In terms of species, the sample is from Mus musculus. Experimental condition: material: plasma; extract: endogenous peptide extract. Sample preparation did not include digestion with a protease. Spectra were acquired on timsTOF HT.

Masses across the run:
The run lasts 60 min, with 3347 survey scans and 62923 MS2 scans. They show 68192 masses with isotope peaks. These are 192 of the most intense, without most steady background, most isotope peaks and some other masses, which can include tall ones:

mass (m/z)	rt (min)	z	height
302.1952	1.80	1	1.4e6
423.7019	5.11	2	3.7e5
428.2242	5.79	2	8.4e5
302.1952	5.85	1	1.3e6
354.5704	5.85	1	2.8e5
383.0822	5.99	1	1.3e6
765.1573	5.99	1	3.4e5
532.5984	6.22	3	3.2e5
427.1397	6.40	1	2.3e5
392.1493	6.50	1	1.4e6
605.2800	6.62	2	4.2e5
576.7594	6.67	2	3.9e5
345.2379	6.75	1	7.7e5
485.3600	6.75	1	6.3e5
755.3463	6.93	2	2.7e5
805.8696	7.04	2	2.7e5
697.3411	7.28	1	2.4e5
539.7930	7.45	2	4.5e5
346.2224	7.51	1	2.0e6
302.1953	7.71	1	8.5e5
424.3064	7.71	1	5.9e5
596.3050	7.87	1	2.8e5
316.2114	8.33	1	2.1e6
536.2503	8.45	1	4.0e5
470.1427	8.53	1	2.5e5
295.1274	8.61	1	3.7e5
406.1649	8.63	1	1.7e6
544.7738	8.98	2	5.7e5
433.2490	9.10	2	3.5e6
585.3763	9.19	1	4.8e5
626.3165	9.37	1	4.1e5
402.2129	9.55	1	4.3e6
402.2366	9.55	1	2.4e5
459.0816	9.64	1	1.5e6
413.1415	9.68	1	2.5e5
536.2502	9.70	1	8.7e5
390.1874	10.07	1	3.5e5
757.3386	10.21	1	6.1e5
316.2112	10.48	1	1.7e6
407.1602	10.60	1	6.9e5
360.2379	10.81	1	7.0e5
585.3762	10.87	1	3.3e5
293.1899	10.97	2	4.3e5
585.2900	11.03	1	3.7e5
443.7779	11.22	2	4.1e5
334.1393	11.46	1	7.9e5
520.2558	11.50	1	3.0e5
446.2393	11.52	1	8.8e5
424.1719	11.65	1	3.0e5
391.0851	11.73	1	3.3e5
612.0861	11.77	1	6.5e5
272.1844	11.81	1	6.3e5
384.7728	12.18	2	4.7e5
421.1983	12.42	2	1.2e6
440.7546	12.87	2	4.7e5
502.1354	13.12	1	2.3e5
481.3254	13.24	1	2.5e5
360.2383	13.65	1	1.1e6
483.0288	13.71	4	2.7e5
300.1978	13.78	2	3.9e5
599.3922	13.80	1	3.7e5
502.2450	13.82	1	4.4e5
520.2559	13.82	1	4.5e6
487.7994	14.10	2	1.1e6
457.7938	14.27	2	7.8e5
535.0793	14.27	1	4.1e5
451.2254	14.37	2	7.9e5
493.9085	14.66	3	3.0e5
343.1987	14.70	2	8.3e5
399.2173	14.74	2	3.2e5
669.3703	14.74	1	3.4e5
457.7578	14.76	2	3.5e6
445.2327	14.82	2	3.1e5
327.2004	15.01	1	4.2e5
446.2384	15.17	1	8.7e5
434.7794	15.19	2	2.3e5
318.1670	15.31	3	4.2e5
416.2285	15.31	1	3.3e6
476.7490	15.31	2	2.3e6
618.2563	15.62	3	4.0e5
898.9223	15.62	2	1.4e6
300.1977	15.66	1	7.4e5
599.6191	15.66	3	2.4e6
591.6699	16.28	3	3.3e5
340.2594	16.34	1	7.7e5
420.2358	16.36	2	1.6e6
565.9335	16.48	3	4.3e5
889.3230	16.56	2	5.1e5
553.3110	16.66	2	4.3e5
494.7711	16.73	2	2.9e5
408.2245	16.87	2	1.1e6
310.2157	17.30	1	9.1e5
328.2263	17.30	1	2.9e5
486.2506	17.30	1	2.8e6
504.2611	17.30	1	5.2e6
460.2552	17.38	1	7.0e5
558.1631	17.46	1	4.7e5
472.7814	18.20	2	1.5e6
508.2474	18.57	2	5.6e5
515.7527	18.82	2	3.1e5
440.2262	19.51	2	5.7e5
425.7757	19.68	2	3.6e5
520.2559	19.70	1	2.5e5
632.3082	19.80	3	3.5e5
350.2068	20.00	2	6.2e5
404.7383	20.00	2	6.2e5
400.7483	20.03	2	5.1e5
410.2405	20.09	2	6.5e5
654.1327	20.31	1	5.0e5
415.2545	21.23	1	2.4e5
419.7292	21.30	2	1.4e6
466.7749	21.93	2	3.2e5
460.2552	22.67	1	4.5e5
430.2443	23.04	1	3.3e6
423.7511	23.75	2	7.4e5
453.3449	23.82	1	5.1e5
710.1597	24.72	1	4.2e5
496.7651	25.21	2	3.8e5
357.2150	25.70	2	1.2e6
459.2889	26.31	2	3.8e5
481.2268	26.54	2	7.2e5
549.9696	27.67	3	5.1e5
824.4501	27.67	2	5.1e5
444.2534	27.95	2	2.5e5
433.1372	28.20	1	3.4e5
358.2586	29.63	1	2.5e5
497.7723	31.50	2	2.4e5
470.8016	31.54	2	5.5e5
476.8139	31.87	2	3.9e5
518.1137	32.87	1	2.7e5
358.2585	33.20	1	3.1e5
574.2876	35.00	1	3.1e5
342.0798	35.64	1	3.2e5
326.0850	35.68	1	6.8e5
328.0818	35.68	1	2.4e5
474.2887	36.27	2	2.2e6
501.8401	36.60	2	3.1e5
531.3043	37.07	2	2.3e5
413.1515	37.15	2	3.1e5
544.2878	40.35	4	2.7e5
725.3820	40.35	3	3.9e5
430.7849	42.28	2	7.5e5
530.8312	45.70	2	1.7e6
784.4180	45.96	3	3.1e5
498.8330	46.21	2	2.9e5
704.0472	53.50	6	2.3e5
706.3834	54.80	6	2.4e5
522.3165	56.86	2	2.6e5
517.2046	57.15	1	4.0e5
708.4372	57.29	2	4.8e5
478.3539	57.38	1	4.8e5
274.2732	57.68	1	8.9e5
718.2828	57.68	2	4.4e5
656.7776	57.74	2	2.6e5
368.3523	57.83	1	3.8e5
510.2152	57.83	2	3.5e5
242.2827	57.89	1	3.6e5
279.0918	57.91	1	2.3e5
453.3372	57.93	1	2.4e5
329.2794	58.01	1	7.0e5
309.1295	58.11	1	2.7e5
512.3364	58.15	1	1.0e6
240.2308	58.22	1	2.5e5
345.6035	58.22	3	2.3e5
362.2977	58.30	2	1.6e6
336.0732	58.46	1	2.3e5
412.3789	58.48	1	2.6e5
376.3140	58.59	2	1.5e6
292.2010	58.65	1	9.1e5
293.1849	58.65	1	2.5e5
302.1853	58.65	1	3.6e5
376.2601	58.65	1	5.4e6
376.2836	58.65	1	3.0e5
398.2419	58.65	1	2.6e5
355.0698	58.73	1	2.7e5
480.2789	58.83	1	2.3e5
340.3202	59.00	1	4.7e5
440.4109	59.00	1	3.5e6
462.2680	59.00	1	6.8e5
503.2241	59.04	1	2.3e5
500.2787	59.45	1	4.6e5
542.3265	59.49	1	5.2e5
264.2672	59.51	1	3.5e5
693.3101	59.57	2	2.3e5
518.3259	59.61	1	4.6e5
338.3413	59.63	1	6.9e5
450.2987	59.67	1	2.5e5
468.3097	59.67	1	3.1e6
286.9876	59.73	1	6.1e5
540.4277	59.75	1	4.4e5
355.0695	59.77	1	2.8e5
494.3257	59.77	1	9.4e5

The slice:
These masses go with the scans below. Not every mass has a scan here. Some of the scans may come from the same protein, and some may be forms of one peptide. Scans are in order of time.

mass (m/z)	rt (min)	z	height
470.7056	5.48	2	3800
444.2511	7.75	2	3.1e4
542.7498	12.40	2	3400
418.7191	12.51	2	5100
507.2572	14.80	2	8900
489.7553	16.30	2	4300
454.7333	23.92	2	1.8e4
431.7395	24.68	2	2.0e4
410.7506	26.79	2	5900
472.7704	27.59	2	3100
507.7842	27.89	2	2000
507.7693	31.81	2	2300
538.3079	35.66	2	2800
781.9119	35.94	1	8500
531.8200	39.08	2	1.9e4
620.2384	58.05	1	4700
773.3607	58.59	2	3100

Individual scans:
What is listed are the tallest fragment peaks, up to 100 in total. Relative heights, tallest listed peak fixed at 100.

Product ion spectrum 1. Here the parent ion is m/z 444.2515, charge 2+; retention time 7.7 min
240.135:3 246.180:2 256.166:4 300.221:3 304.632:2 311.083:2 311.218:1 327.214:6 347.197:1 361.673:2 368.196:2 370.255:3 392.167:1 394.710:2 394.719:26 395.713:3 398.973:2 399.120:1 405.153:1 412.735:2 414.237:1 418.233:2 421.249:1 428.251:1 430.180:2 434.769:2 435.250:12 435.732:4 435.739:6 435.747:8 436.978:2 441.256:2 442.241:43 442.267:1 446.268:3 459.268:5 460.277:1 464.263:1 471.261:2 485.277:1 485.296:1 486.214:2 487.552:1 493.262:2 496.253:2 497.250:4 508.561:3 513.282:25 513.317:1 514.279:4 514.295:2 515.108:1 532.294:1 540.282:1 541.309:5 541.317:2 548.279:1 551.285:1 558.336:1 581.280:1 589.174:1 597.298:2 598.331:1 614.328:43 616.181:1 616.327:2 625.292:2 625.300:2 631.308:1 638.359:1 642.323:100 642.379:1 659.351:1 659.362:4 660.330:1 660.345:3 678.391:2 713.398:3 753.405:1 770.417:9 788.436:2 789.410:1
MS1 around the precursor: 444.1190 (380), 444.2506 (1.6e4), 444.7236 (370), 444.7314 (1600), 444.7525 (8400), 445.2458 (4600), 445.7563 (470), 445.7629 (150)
Leading candidate: RGIDAEKV
Probability: 95%
Protein: Probable ATP-dependent RNA helicase DDX20 (Ddx20, Q9JJY4)
Ions assigned: 642.32 is b6, 614.33 is a6, 442.24 is b4, 513.28 is b5, 435.25 is p-H2O^2, 770.42 is b7, 435.74 is p-NH3^2, 327.21 is b3, 246.18 is y2, 496.25 is b5-NH3, 625.29 is b6-NH3, 428.25 is y4-H2O

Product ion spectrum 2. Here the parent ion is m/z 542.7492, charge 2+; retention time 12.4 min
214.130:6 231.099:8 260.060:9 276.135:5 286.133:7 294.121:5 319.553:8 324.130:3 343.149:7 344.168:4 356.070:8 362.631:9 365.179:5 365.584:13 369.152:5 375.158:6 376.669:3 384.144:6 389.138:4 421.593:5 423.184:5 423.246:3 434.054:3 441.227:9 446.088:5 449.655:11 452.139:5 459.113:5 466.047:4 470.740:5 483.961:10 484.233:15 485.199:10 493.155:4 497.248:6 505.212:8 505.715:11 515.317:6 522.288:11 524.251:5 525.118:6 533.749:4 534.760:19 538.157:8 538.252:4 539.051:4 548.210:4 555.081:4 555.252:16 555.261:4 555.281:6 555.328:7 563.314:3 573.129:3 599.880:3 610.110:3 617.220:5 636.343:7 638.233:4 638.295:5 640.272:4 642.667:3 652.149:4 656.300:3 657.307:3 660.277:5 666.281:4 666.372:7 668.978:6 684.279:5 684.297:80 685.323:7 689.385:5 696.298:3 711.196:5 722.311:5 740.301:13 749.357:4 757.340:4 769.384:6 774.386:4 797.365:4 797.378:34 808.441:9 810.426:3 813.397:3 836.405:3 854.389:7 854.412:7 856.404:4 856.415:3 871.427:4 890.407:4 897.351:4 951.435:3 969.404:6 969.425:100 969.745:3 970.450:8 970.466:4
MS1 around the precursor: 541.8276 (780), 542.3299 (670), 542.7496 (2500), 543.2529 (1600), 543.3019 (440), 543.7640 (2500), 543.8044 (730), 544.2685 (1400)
Leading candidate: RGPEDEIGDP
Probability: 99%
Protein: Prolow-density lipoprotein receptor-related protein 1 (Lrp1, Q91ZX7)
Ions assigned: 969.43 is b9, 684.30 is b6, 797.38 is b7, 555.25 is b5, 231.10 is y2, 769.38 is a7, 214.13 is b2, 533.75 is p-H2O^2, 666.28 is b6-H2O, 656.30 is a6

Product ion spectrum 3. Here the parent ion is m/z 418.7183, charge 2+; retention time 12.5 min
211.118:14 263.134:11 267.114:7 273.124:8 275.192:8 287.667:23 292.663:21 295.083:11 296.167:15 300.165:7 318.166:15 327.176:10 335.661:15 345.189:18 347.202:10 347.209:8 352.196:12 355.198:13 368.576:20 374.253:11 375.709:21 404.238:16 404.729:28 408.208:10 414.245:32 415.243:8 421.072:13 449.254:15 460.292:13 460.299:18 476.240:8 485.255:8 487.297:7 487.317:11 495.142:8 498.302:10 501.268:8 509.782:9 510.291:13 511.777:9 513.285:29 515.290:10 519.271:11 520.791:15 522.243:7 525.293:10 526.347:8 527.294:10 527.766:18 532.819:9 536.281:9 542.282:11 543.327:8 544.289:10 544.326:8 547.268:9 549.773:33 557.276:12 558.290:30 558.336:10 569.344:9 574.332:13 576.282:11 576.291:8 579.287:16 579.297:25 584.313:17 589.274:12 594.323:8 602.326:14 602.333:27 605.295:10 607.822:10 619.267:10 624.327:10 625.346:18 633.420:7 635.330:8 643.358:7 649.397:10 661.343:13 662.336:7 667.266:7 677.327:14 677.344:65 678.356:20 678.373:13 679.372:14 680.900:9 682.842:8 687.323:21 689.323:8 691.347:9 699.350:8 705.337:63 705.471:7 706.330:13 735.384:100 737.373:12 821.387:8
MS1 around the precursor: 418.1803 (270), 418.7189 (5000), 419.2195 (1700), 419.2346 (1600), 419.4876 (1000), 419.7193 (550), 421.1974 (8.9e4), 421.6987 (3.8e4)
Leading candidate: TGVRTSCL
Probability: 99%
Protein: Estradiol 17-beta-dehydrogenase 11 (Hsd17b11, Q9EQ06)
Ions assigned: 735.38 is y7, 677.34 is a7, 705.34 is b7, 414.25 is b4, 292.66 is b6-H2O^2, 687.32 is b7-H2O, 678.36 is y6, 345.19 is int RTS, 584.31 is b6-H2O, 579.29 is y5, 602.33 is b6, 574.33 is a6, 661.34 is y6-NH3, 327.18 is int RTS-H2O, 515.29 is b5, 487.30 is a5

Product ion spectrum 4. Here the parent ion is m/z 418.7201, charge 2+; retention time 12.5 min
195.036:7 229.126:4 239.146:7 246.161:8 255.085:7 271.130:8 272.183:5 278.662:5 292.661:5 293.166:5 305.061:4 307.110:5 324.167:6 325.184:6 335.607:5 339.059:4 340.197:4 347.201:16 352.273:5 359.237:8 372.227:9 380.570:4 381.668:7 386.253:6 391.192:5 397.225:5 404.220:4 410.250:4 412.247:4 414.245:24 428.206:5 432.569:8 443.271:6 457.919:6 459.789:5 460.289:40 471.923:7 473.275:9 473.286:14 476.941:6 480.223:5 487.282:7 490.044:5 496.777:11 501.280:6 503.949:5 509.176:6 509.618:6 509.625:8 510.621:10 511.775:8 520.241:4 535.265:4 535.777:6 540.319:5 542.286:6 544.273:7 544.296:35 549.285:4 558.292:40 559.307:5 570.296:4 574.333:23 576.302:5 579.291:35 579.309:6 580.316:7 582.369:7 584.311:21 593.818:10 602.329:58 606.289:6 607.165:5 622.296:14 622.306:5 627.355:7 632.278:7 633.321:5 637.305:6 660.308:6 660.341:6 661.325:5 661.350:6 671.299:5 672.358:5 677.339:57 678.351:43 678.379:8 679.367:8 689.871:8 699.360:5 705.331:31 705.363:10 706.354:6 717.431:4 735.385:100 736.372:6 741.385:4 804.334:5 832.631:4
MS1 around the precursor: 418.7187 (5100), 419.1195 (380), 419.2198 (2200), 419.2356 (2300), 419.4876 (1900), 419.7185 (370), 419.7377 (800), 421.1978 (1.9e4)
The same precursor as scan 3 and at about the same time. The peaks in common include scan 3's b4, b6, b7, y5, y6 and y7.
Leading candidate: TGVRTSCL
Probability: 99%
Protein: Estradiol 17-beta-dehydrogenase 11 (Hsd17b11, Q9EQ06)
Ions assigned: 735.39 is y7, 602.33 is b6, 677.34 is a7, 678.35 is y6, 579.29 is y5, 705.33 is b7, 414.25 is b4, 574.33 is a6, 584.31 is b6-H2O, 386.25 is a4, 660.34 is y6-H2O, 292.66 is b6-H2O^2, 661.33 is y6-NH3, 397.23 is b4-NH3

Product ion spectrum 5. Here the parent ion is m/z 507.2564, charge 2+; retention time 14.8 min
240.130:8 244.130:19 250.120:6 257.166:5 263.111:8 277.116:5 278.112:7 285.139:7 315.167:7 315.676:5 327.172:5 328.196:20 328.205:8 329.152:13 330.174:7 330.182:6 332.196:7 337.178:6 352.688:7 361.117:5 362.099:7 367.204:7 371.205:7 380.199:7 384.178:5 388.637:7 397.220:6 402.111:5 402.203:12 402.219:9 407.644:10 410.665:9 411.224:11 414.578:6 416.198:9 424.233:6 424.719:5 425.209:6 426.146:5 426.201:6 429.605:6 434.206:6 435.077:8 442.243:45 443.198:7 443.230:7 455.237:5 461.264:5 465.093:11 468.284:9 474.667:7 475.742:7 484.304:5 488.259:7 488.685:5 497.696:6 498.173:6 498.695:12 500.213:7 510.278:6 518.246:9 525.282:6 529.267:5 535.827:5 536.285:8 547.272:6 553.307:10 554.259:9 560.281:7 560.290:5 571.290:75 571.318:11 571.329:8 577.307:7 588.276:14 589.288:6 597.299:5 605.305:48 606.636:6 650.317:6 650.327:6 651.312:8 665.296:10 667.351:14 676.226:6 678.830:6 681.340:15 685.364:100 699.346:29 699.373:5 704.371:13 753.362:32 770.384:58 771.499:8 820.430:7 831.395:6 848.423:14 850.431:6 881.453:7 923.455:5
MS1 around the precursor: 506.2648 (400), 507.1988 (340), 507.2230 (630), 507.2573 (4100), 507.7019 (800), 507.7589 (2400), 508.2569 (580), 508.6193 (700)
Leading candidate: SGVAQKNYF
Probability: 99%
Protein: F-box only protein 25 (Fbxo25, Q9D2Y6)
Ions assigned: 685.36 is b7, 571.29 is y4, 770.38 is y6, 442.24 is int AQKN, 753.36 is y6-NH3, 699.35 is y5, 328.20 is int AQK, 244.13 is b3, 667.35 is b7-H2O, 848.42 is b8, 329.15 is y2, 571.32 is b6, 553.31 is b6-H2O, 554.26 is y4-NH3, 416.20 is b8-NH3^2, 371.21 is int QKN, 315.17 is b4, 443.23 is b5, 820.43 is a8, 443.20 is y3, 426.20 is b5-NH3, 425.21 is b5-H2O, 831.40 is b8-NH3, 424.72 is b8^2

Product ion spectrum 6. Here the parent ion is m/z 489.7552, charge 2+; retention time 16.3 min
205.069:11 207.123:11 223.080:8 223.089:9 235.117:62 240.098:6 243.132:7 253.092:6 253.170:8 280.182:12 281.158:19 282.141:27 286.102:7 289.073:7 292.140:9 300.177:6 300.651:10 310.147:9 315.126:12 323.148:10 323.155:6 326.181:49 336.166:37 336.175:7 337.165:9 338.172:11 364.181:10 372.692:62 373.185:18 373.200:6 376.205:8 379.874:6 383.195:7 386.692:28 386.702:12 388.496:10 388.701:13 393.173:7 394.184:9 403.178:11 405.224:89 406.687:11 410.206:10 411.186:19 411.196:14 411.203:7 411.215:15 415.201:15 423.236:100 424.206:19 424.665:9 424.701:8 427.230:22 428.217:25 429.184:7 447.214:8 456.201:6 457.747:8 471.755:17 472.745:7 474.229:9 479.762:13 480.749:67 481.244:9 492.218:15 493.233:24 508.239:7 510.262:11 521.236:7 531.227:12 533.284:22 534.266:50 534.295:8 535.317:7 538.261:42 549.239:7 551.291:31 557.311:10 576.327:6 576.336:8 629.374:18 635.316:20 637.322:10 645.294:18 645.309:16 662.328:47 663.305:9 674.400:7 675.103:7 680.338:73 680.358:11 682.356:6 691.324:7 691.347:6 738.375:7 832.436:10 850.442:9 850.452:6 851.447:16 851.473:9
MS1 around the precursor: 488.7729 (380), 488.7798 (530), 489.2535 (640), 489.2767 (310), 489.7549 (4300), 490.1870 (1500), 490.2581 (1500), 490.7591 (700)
Leading candidate: QGLEQPHGL
Probability: 99%
Protein: Prolow-density lipoprotein receptor-related protein 1 (Lrp1, Q91ZX7)
Ions assigned: 423.24 is y4, 405.22 is y4-H2O, 680.34 is y6, 480.75 is p-H2O^2, 235.12 is int PH, 534.27 is y5-NH3, 326.18 is y3, 662.33 is y6-H2O, 538.26 is b5-H2O, 551.29 is y5, 386.69 is b7-H2O^2, 282.14 is b3-NH3, 428.22 is b4, 635.32 is b6-H2O, 411.19 is b4-NH3, 281.16 is b3-H2O, 424.21 is b8^2, 492.22 is int EQPH, 415.20 is b8-H2O^2, 388.70 is y7-NH3^2, 207.12 is int PH-CO, 410.21 is b4-H2O, 832.44 is y8-H2O, 850.44 is y8, 292.14 is int PHG, 481.24 is p-NH3^2, 663.31 is y6-NH3, 243.13 is int LE

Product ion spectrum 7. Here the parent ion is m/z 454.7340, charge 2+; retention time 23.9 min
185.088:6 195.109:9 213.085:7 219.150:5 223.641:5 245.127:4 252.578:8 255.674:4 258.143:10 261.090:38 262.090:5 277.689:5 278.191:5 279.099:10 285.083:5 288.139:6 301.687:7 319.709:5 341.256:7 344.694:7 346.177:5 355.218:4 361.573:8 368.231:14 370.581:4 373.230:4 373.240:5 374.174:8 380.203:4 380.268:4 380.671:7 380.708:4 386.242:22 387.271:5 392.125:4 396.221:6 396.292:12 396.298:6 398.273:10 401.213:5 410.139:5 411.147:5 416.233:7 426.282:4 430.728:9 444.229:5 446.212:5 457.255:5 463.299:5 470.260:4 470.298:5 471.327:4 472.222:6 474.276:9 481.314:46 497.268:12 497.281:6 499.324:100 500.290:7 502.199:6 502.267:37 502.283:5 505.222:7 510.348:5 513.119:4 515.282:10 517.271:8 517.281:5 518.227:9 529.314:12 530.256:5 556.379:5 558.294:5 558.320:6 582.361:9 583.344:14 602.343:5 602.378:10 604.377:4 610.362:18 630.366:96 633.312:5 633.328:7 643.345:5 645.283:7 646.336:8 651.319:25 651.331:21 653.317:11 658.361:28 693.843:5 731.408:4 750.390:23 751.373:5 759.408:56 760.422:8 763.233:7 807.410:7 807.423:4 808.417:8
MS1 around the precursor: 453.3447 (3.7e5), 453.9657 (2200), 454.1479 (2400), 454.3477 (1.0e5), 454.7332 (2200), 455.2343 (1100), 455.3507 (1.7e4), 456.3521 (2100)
Leading candidate: TGVKIMEM
Probability: 99%
Protein: 4-trimethylaminobutyraldehyde dehydrogenase (Aldh9a1, Q9JLJ2)
Ions assigned: 499.32 is b5, 630.37 is b6, 759.41 is b7, 481.31 is b5-H2O, 261.09 is y2-H2O, 502.27 is int KIME, 651.32 is y5, 750.39 is y6, 386.24 is b4, 368.23 is b4-H2O, 398.27 is int GVKI, 279.10 is y2, 258.14 is b3, 374.17 is int IME, 505.22 is y4-H2O, 807.41 is y7, 341.26 is int VKI, 410.14 is y3, 446.21 is p-NH3^2, 633.31 is y5-H2O, 731.41 is a7, 380.20 is b7^2, 392.13 is y3-H2O, 471.33 is a5

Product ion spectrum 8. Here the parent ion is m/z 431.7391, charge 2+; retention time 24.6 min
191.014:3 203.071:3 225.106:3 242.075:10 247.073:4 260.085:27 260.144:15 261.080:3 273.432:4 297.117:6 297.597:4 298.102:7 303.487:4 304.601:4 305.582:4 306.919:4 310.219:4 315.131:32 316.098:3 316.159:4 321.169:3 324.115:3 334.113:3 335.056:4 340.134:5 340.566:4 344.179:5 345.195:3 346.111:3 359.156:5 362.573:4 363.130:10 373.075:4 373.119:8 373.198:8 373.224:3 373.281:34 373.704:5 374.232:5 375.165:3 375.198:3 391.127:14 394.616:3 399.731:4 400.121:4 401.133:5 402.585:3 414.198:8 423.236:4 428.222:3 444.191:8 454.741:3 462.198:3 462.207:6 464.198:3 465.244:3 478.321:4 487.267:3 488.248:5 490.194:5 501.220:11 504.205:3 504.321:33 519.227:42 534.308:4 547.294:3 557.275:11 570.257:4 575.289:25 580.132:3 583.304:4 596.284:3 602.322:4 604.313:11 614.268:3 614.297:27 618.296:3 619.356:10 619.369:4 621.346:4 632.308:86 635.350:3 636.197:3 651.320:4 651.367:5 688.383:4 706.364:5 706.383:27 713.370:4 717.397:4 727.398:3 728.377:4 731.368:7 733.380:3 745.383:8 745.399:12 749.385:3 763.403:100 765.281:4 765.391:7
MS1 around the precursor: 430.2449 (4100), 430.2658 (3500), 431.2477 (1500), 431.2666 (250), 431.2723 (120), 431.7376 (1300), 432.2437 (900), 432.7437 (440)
Leading candidate: VGSDMKLL
Probability: 99%
Protein: Prolow-density lipoprotein receptor-related protein 1 (Lrp1, Q91ZX7)
Ions assigned: 763.40 is y7, 373.28 is y3, 504.32 is y4, 706.38 is y6, 391.13 is int GSDM, 745.40 is y7-H2O, 619.36 is y5, 373.20 is y7-H2O^2, 731.37 is b7, 490.19 is b5, 359.16 is b4, 602.32 is y5-NH3, 713.37 is b7-H2O, 688.38 is y6-H2O, 462.20 is a5, 373.22 is int MKL, 618.30 is b6

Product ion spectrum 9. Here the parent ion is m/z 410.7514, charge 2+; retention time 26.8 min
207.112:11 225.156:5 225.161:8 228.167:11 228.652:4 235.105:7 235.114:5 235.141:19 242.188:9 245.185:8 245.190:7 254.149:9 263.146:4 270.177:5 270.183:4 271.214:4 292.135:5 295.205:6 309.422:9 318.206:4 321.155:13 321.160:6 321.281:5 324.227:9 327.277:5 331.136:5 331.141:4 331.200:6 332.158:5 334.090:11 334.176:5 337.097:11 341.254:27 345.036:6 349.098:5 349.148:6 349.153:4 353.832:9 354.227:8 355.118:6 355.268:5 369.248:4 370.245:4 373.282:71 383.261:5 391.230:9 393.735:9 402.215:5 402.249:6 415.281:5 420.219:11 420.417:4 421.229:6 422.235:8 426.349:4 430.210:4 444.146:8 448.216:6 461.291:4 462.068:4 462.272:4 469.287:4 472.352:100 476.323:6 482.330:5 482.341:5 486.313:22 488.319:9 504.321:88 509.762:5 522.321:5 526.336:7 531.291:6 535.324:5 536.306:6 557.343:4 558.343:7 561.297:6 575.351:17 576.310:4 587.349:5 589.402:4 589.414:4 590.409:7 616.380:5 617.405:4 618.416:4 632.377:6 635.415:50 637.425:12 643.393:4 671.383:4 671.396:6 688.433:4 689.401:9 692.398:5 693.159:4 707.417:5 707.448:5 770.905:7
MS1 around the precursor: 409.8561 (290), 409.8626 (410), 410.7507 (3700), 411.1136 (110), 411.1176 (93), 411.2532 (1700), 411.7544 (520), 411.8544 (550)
Leading candidate: GGAYVKLL
Probability: 98%
Protein: Calnexin (Canx, P35564)
Ions assigned: 472.35 is y4, 504.32 is int YVKL, 373.28 is y3, 635.42 is y5, 341.25 is int VKL, 321.16 is a4, 228.17 is y4-NH3^2, 689.40 is b7, 245.19 is y2, 448.22 is b5, 355.27 is y3-H2O, 334.18 is int AYV, 462.27 is int AYVK, 331.14 is b4-H2O, 576.31 is b6, 671.38 is b7-H2O, 430.21 is b5-H2O, 318.21 is y5^2, 349.15 is b4

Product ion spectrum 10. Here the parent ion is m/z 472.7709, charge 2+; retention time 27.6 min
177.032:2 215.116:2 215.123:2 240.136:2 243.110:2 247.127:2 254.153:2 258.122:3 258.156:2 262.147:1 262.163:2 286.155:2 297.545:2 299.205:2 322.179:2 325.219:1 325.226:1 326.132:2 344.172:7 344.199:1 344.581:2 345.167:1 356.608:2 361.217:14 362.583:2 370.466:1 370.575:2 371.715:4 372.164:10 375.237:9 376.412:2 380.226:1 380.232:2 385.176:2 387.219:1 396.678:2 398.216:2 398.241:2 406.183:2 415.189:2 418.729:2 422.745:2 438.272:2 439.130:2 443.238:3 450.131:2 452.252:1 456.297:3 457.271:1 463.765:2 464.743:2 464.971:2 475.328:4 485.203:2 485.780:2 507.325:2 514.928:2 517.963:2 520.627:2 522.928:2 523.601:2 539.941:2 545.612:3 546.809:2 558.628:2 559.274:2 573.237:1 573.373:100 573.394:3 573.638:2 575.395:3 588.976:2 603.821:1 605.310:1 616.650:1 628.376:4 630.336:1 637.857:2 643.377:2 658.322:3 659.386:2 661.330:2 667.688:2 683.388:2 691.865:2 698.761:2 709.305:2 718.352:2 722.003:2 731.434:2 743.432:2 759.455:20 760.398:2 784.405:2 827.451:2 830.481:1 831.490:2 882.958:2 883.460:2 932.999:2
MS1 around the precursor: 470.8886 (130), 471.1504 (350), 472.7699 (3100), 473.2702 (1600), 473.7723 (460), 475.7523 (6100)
Leading candidate: GGAWVISRV
Probability: 99%
Protein: Flavin-containing monooxygenase 1 (Fmo1, P50285)
Ions assigned: 573.37 is y5, 759.46 is y6, 361.22 is y3, 372.16 is b4, 344.17 is a4, 371.72 is y6-NH3^2, 258.12 is int AW, 456.30 is y4-H2O, 463.77 is p-H2O^2, 827.45 is b8, 286.16 is int WV, 380.23 is y6^2, 344.20 is y3-NH3, 830.48 is y7, 457.27 is y4-NH3

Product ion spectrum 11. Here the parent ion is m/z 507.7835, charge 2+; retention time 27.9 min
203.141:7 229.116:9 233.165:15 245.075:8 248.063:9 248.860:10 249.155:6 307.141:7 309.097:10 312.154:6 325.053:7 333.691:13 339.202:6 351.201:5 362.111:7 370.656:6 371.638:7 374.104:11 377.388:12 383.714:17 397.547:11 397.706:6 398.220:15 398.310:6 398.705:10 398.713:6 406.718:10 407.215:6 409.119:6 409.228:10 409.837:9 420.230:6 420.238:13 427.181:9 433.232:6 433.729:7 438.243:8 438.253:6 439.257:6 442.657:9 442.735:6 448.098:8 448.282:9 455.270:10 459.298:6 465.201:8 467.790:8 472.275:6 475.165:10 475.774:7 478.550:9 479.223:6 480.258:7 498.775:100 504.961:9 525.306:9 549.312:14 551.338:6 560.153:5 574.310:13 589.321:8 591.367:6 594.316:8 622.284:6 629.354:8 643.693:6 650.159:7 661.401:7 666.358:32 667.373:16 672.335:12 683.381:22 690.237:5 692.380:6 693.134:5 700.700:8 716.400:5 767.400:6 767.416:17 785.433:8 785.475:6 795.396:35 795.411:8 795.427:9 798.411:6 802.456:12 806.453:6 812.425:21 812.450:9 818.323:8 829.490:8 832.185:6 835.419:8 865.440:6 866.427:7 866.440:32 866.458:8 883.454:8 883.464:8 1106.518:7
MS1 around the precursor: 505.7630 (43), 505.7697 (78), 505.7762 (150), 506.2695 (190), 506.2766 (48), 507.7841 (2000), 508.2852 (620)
Leading candidate: QGLRLDEAL
Probability: 99%
Protein: Golgi-specific brefeldin A-resistance guanine nucleotide exchange factor 1 (Gbf1, Q6DFZ1)
Ions assigned: 498.78 is p-H2O^2, 795.40 is b7-NH3, 666.36 is b6-NH3, 866.44 is b8-NH3, 683.38 is b6, 812.43 is b7, 406.72 is b7^2, 455.27 is b4, 812.45 is y7-NH3, 438.24 is b4-NH3, 829.49 is y7, 883.46 is b8, 433.73 is b8-NH3^2, 203.14 is y2, 865.44 is b8-H2O, 397.71 is b7-H2O^2, 433.23 is b8-H2O^2, 551.34 is b5-NH3, 716.40 is y6

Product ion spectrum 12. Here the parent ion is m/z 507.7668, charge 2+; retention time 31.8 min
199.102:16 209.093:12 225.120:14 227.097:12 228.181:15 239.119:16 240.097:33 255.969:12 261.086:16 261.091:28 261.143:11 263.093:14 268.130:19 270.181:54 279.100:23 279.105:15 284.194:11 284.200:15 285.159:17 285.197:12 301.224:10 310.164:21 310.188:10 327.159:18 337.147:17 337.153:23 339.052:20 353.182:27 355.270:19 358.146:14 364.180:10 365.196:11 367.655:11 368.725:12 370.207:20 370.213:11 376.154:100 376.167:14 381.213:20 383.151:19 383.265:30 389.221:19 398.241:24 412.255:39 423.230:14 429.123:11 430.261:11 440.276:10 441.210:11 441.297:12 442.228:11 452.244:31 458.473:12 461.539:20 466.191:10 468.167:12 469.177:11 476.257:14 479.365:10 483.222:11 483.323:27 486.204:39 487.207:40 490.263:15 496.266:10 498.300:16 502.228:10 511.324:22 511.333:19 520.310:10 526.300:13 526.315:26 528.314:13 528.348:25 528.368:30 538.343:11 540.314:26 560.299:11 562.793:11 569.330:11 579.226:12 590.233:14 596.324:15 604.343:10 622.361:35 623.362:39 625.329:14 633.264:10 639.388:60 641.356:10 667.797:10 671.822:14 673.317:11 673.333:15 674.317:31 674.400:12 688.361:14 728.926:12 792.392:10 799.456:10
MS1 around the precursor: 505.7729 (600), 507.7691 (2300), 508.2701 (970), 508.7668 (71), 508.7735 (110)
Leading candidate: VGLLQQPEM
Probability: 85%
Other contenders: other, probability 15%
Protein: Dynein axonemal assembly factor 9 (Dnaaf9, Q7TT23)
Ions assigned: 376.15 is y3, 639.39 is b6, 270.18 is b3, 412.26 is int GLLQ, 486.20 is y4-H2O, 622.36 is b6-NH3, 383.27 is b4, 261.09 is y2-H2O, 279.10 is y2, 511.32 is b5, 370.21 is int LQQ, 355.27 is a4, 358.15 is y3-H2O, 483.22 is int QQPE

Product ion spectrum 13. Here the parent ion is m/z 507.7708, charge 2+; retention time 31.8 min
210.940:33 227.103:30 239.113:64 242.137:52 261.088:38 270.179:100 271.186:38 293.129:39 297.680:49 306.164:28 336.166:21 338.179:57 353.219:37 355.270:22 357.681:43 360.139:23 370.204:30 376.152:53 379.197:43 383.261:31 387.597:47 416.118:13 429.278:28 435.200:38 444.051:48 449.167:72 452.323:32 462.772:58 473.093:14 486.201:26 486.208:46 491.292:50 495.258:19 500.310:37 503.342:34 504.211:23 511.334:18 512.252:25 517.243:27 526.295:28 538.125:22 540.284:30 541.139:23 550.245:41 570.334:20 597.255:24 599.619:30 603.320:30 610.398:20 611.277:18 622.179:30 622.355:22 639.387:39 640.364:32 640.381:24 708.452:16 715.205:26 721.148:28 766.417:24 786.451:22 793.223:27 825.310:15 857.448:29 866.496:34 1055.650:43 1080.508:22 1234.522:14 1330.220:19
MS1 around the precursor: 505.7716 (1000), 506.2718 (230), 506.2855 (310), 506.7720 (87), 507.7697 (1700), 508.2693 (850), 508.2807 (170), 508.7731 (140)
The same precursor as scan 12 and at about the same time. Recurring here: that scan's b3, b4, b5, b6 and y3.
Leading candidate: VGLLQQPEM
Probability: 80%
Other contenders: other, probability 20%
Protein: Dynein axonemal assembly factor 9 (Dnaaf9, Q7TT23), if the peptide is right
Ions assigned: 270.18 is b3, 376.15 is y3, 639.39 is b6, 261.09 is y2-H2O, 383.26 is b4, 486.20 is y4-H2O, 504.21 is y4, 355.27 is a4, 622.36 is b6-NH3, 511.33 is b5

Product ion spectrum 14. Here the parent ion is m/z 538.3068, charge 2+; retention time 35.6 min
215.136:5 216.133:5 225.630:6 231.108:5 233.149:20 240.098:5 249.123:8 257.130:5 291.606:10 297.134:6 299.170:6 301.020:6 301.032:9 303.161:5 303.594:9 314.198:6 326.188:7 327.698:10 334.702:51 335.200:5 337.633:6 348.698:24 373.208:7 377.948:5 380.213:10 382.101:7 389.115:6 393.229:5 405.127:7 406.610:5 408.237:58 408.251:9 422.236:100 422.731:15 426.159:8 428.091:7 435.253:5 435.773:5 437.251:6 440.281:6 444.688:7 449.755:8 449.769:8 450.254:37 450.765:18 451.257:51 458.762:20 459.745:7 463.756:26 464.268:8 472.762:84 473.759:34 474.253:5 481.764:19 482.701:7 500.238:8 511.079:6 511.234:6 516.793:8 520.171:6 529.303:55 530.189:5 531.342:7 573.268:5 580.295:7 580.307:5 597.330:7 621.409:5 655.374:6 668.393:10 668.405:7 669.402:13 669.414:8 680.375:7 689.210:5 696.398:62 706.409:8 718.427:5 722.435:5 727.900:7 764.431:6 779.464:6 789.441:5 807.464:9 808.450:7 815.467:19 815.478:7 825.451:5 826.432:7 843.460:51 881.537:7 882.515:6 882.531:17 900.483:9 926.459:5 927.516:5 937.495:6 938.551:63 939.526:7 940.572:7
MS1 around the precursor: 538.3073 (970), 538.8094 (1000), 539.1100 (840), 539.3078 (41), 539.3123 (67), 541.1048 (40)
Leading candidate: HGVRFVFTL
Probability: 99%
Protein: 2-hydroxyacyl-CoA lyase 2 (Ilvbl, Q8BU33)
Ions assigned: 422.24 is b7^2, 472.76 is b8^2, 938.55 is y8, 696.40 is b6, 529.30 is p-H2O^2, 843.46 is b7, 450.25 is b4, 463.76 is b8-H2O^2, 348.70 is b6^2, 233.15 is y2, 815.47 is a7, 380.21 is y3, 249.12 is int FT, 597.33 is b5, 881.54 is y7, 668.41 is a6, 826.43 is b7-NH3, 580.30 is b5-NH3, 764.43 is y6-H2O, 299.17 is b5^2, 225.63 is b4^2, 215.14 is y2-H2O, 825.45 is b7-H2O

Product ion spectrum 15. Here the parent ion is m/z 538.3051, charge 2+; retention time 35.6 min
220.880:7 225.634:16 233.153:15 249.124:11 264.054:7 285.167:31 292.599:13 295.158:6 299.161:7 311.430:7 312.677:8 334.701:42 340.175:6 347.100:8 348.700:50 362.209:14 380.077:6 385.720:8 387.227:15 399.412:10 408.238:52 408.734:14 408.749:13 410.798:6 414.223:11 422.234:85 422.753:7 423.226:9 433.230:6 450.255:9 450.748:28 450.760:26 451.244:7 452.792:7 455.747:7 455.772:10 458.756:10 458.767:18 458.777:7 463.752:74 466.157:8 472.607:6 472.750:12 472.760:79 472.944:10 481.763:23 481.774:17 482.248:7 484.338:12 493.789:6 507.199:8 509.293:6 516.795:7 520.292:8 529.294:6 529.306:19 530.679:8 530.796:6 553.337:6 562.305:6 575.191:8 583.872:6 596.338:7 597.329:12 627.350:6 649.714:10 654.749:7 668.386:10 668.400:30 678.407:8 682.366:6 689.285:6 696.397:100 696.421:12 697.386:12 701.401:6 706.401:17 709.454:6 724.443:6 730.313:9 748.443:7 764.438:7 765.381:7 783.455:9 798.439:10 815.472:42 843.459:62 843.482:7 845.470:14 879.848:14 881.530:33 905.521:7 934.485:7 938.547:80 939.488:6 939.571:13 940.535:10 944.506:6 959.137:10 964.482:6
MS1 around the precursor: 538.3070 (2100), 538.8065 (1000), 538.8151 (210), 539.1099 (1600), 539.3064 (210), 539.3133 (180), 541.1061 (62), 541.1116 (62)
Same precursor as scan 14 and at about the same time. The peaks in common include that scan's b6, b6^2, b7, b7^2, b8^2, y2, y7 and y8.
Leading candidate: HGVRFVFTL
Probability: 99%
Protein: 2-hydroxyacyl-CoA lyase 2 (Ilvbl, Q8BU33)
Ions assigned: 696.40 is b6, 422.23 is b7^2, 938.55 is y8, 472.76 is b8^2, 463.75 is b8-H2O^2, 843.46 is b7, 348.70 is b6^2, 815.47 is a7, 881.53 is y7, 668.40 is a6, 529.31 is p-H2O^2, 225.63 is b4^2, 233.15 is y2, 362.21 is y3-H2O, 597.33 is b5, 249.12 is int FT, 450.26 is b4, 299.16 is b5^2, 764.44 is y6-H2O, 944.51 is b8, 433.23 is b4-NH3

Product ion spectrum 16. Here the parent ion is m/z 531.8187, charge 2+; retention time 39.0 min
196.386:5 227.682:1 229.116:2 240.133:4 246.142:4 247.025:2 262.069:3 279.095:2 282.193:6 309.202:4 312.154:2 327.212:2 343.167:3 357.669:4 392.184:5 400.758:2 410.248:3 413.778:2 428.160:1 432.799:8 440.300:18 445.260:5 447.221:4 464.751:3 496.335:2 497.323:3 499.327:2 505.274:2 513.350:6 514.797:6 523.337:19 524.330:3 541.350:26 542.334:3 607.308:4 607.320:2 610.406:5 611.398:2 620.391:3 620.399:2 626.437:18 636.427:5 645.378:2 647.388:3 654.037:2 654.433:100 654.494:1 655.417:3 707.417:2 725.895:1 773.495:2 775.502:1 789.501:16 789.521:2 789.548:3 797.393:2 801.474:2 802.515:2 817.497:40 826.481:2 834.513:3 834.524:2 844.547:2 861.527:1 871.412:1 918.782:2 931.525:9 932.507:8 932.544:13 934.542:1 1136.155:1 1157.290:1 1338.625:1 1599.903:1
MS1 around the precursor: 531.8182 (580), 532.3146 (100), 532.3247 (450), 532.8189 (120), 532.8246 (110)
Leading candidate: RGILTLYNL
Probability: 99%
Protein: Very long chain fatty acid elongase 2 (Elovl2, Q9JLJ4)
Ions assigned: 654.43 is b6, 817.50 is b7, 541.35 is b5, 523.34 is b5-H2O, 626.44 is a6, 440.30 is b4, 789.50 is a7, 931.53 is b8, 513.35 is a5, 392.18 is y3-NH3, 636.43 is b6-H2O, 246.14 is y2, 309.20 is b3-H2O, 505.27 is y4-NH3, 229.12 is y2-NH3, 327.21 is b3

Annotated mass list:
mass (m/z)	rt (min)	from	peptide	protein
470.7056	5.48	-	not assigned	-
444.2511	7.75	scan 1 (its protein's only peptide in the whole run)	RGIDAEKV	Ddx20 (rests on one peptide)
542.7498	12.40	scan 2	RGPEDEIGDP	Lrp1
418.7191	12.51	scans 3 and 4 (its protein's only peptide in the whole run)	TGVRTSCL	Hsd17b11 (rests on one peptide)
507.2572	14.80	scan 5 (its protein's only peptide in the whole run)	SGVAQKNYF	Fbxo25 (rests on one peptide)
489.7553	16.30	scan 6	QGLEQPHGL	Lrp1
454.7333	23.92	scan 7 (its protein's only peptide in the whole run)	TGVKIMEM	Aldh9a1 (rests on one peptide)
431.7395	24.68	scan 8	VGSDMKLL	Lrp1
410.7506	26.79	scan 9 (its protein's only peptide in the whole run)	GGAYVKLL	Canx (rests on one peptide)
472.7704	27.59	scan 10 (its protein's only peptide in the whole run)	GGAWVISRV	Fmo1 (rests on one peptide)
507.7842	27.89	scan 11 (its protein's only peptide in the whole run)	QGLRLDEAL	Gbf1 (rests on one peptide)
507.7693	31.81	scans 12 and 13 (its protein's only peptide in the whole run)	VGLLQQPEM	Dnaaf9 (rests on one peptide)
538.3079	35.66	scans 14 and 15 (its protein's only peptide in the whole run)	HGVRFVFTL	Ilvbl (rests on one peptide)
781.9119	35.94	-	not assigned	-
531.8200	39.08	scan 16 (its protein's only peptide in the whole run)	RGILTLYNL	Elovl2 (rests on one peptide)
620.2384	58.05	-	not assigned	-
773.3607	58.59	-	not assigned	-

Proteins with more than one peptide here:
- Scans 2, 6 and 8: 3 peptides of Prolow-density lipoprotein receptor-related protein 1 (Lrp1, Q91ZX7). These scans cover residues 1700-1708, 2450-2457 and 4534-4543 of its 4545 residues.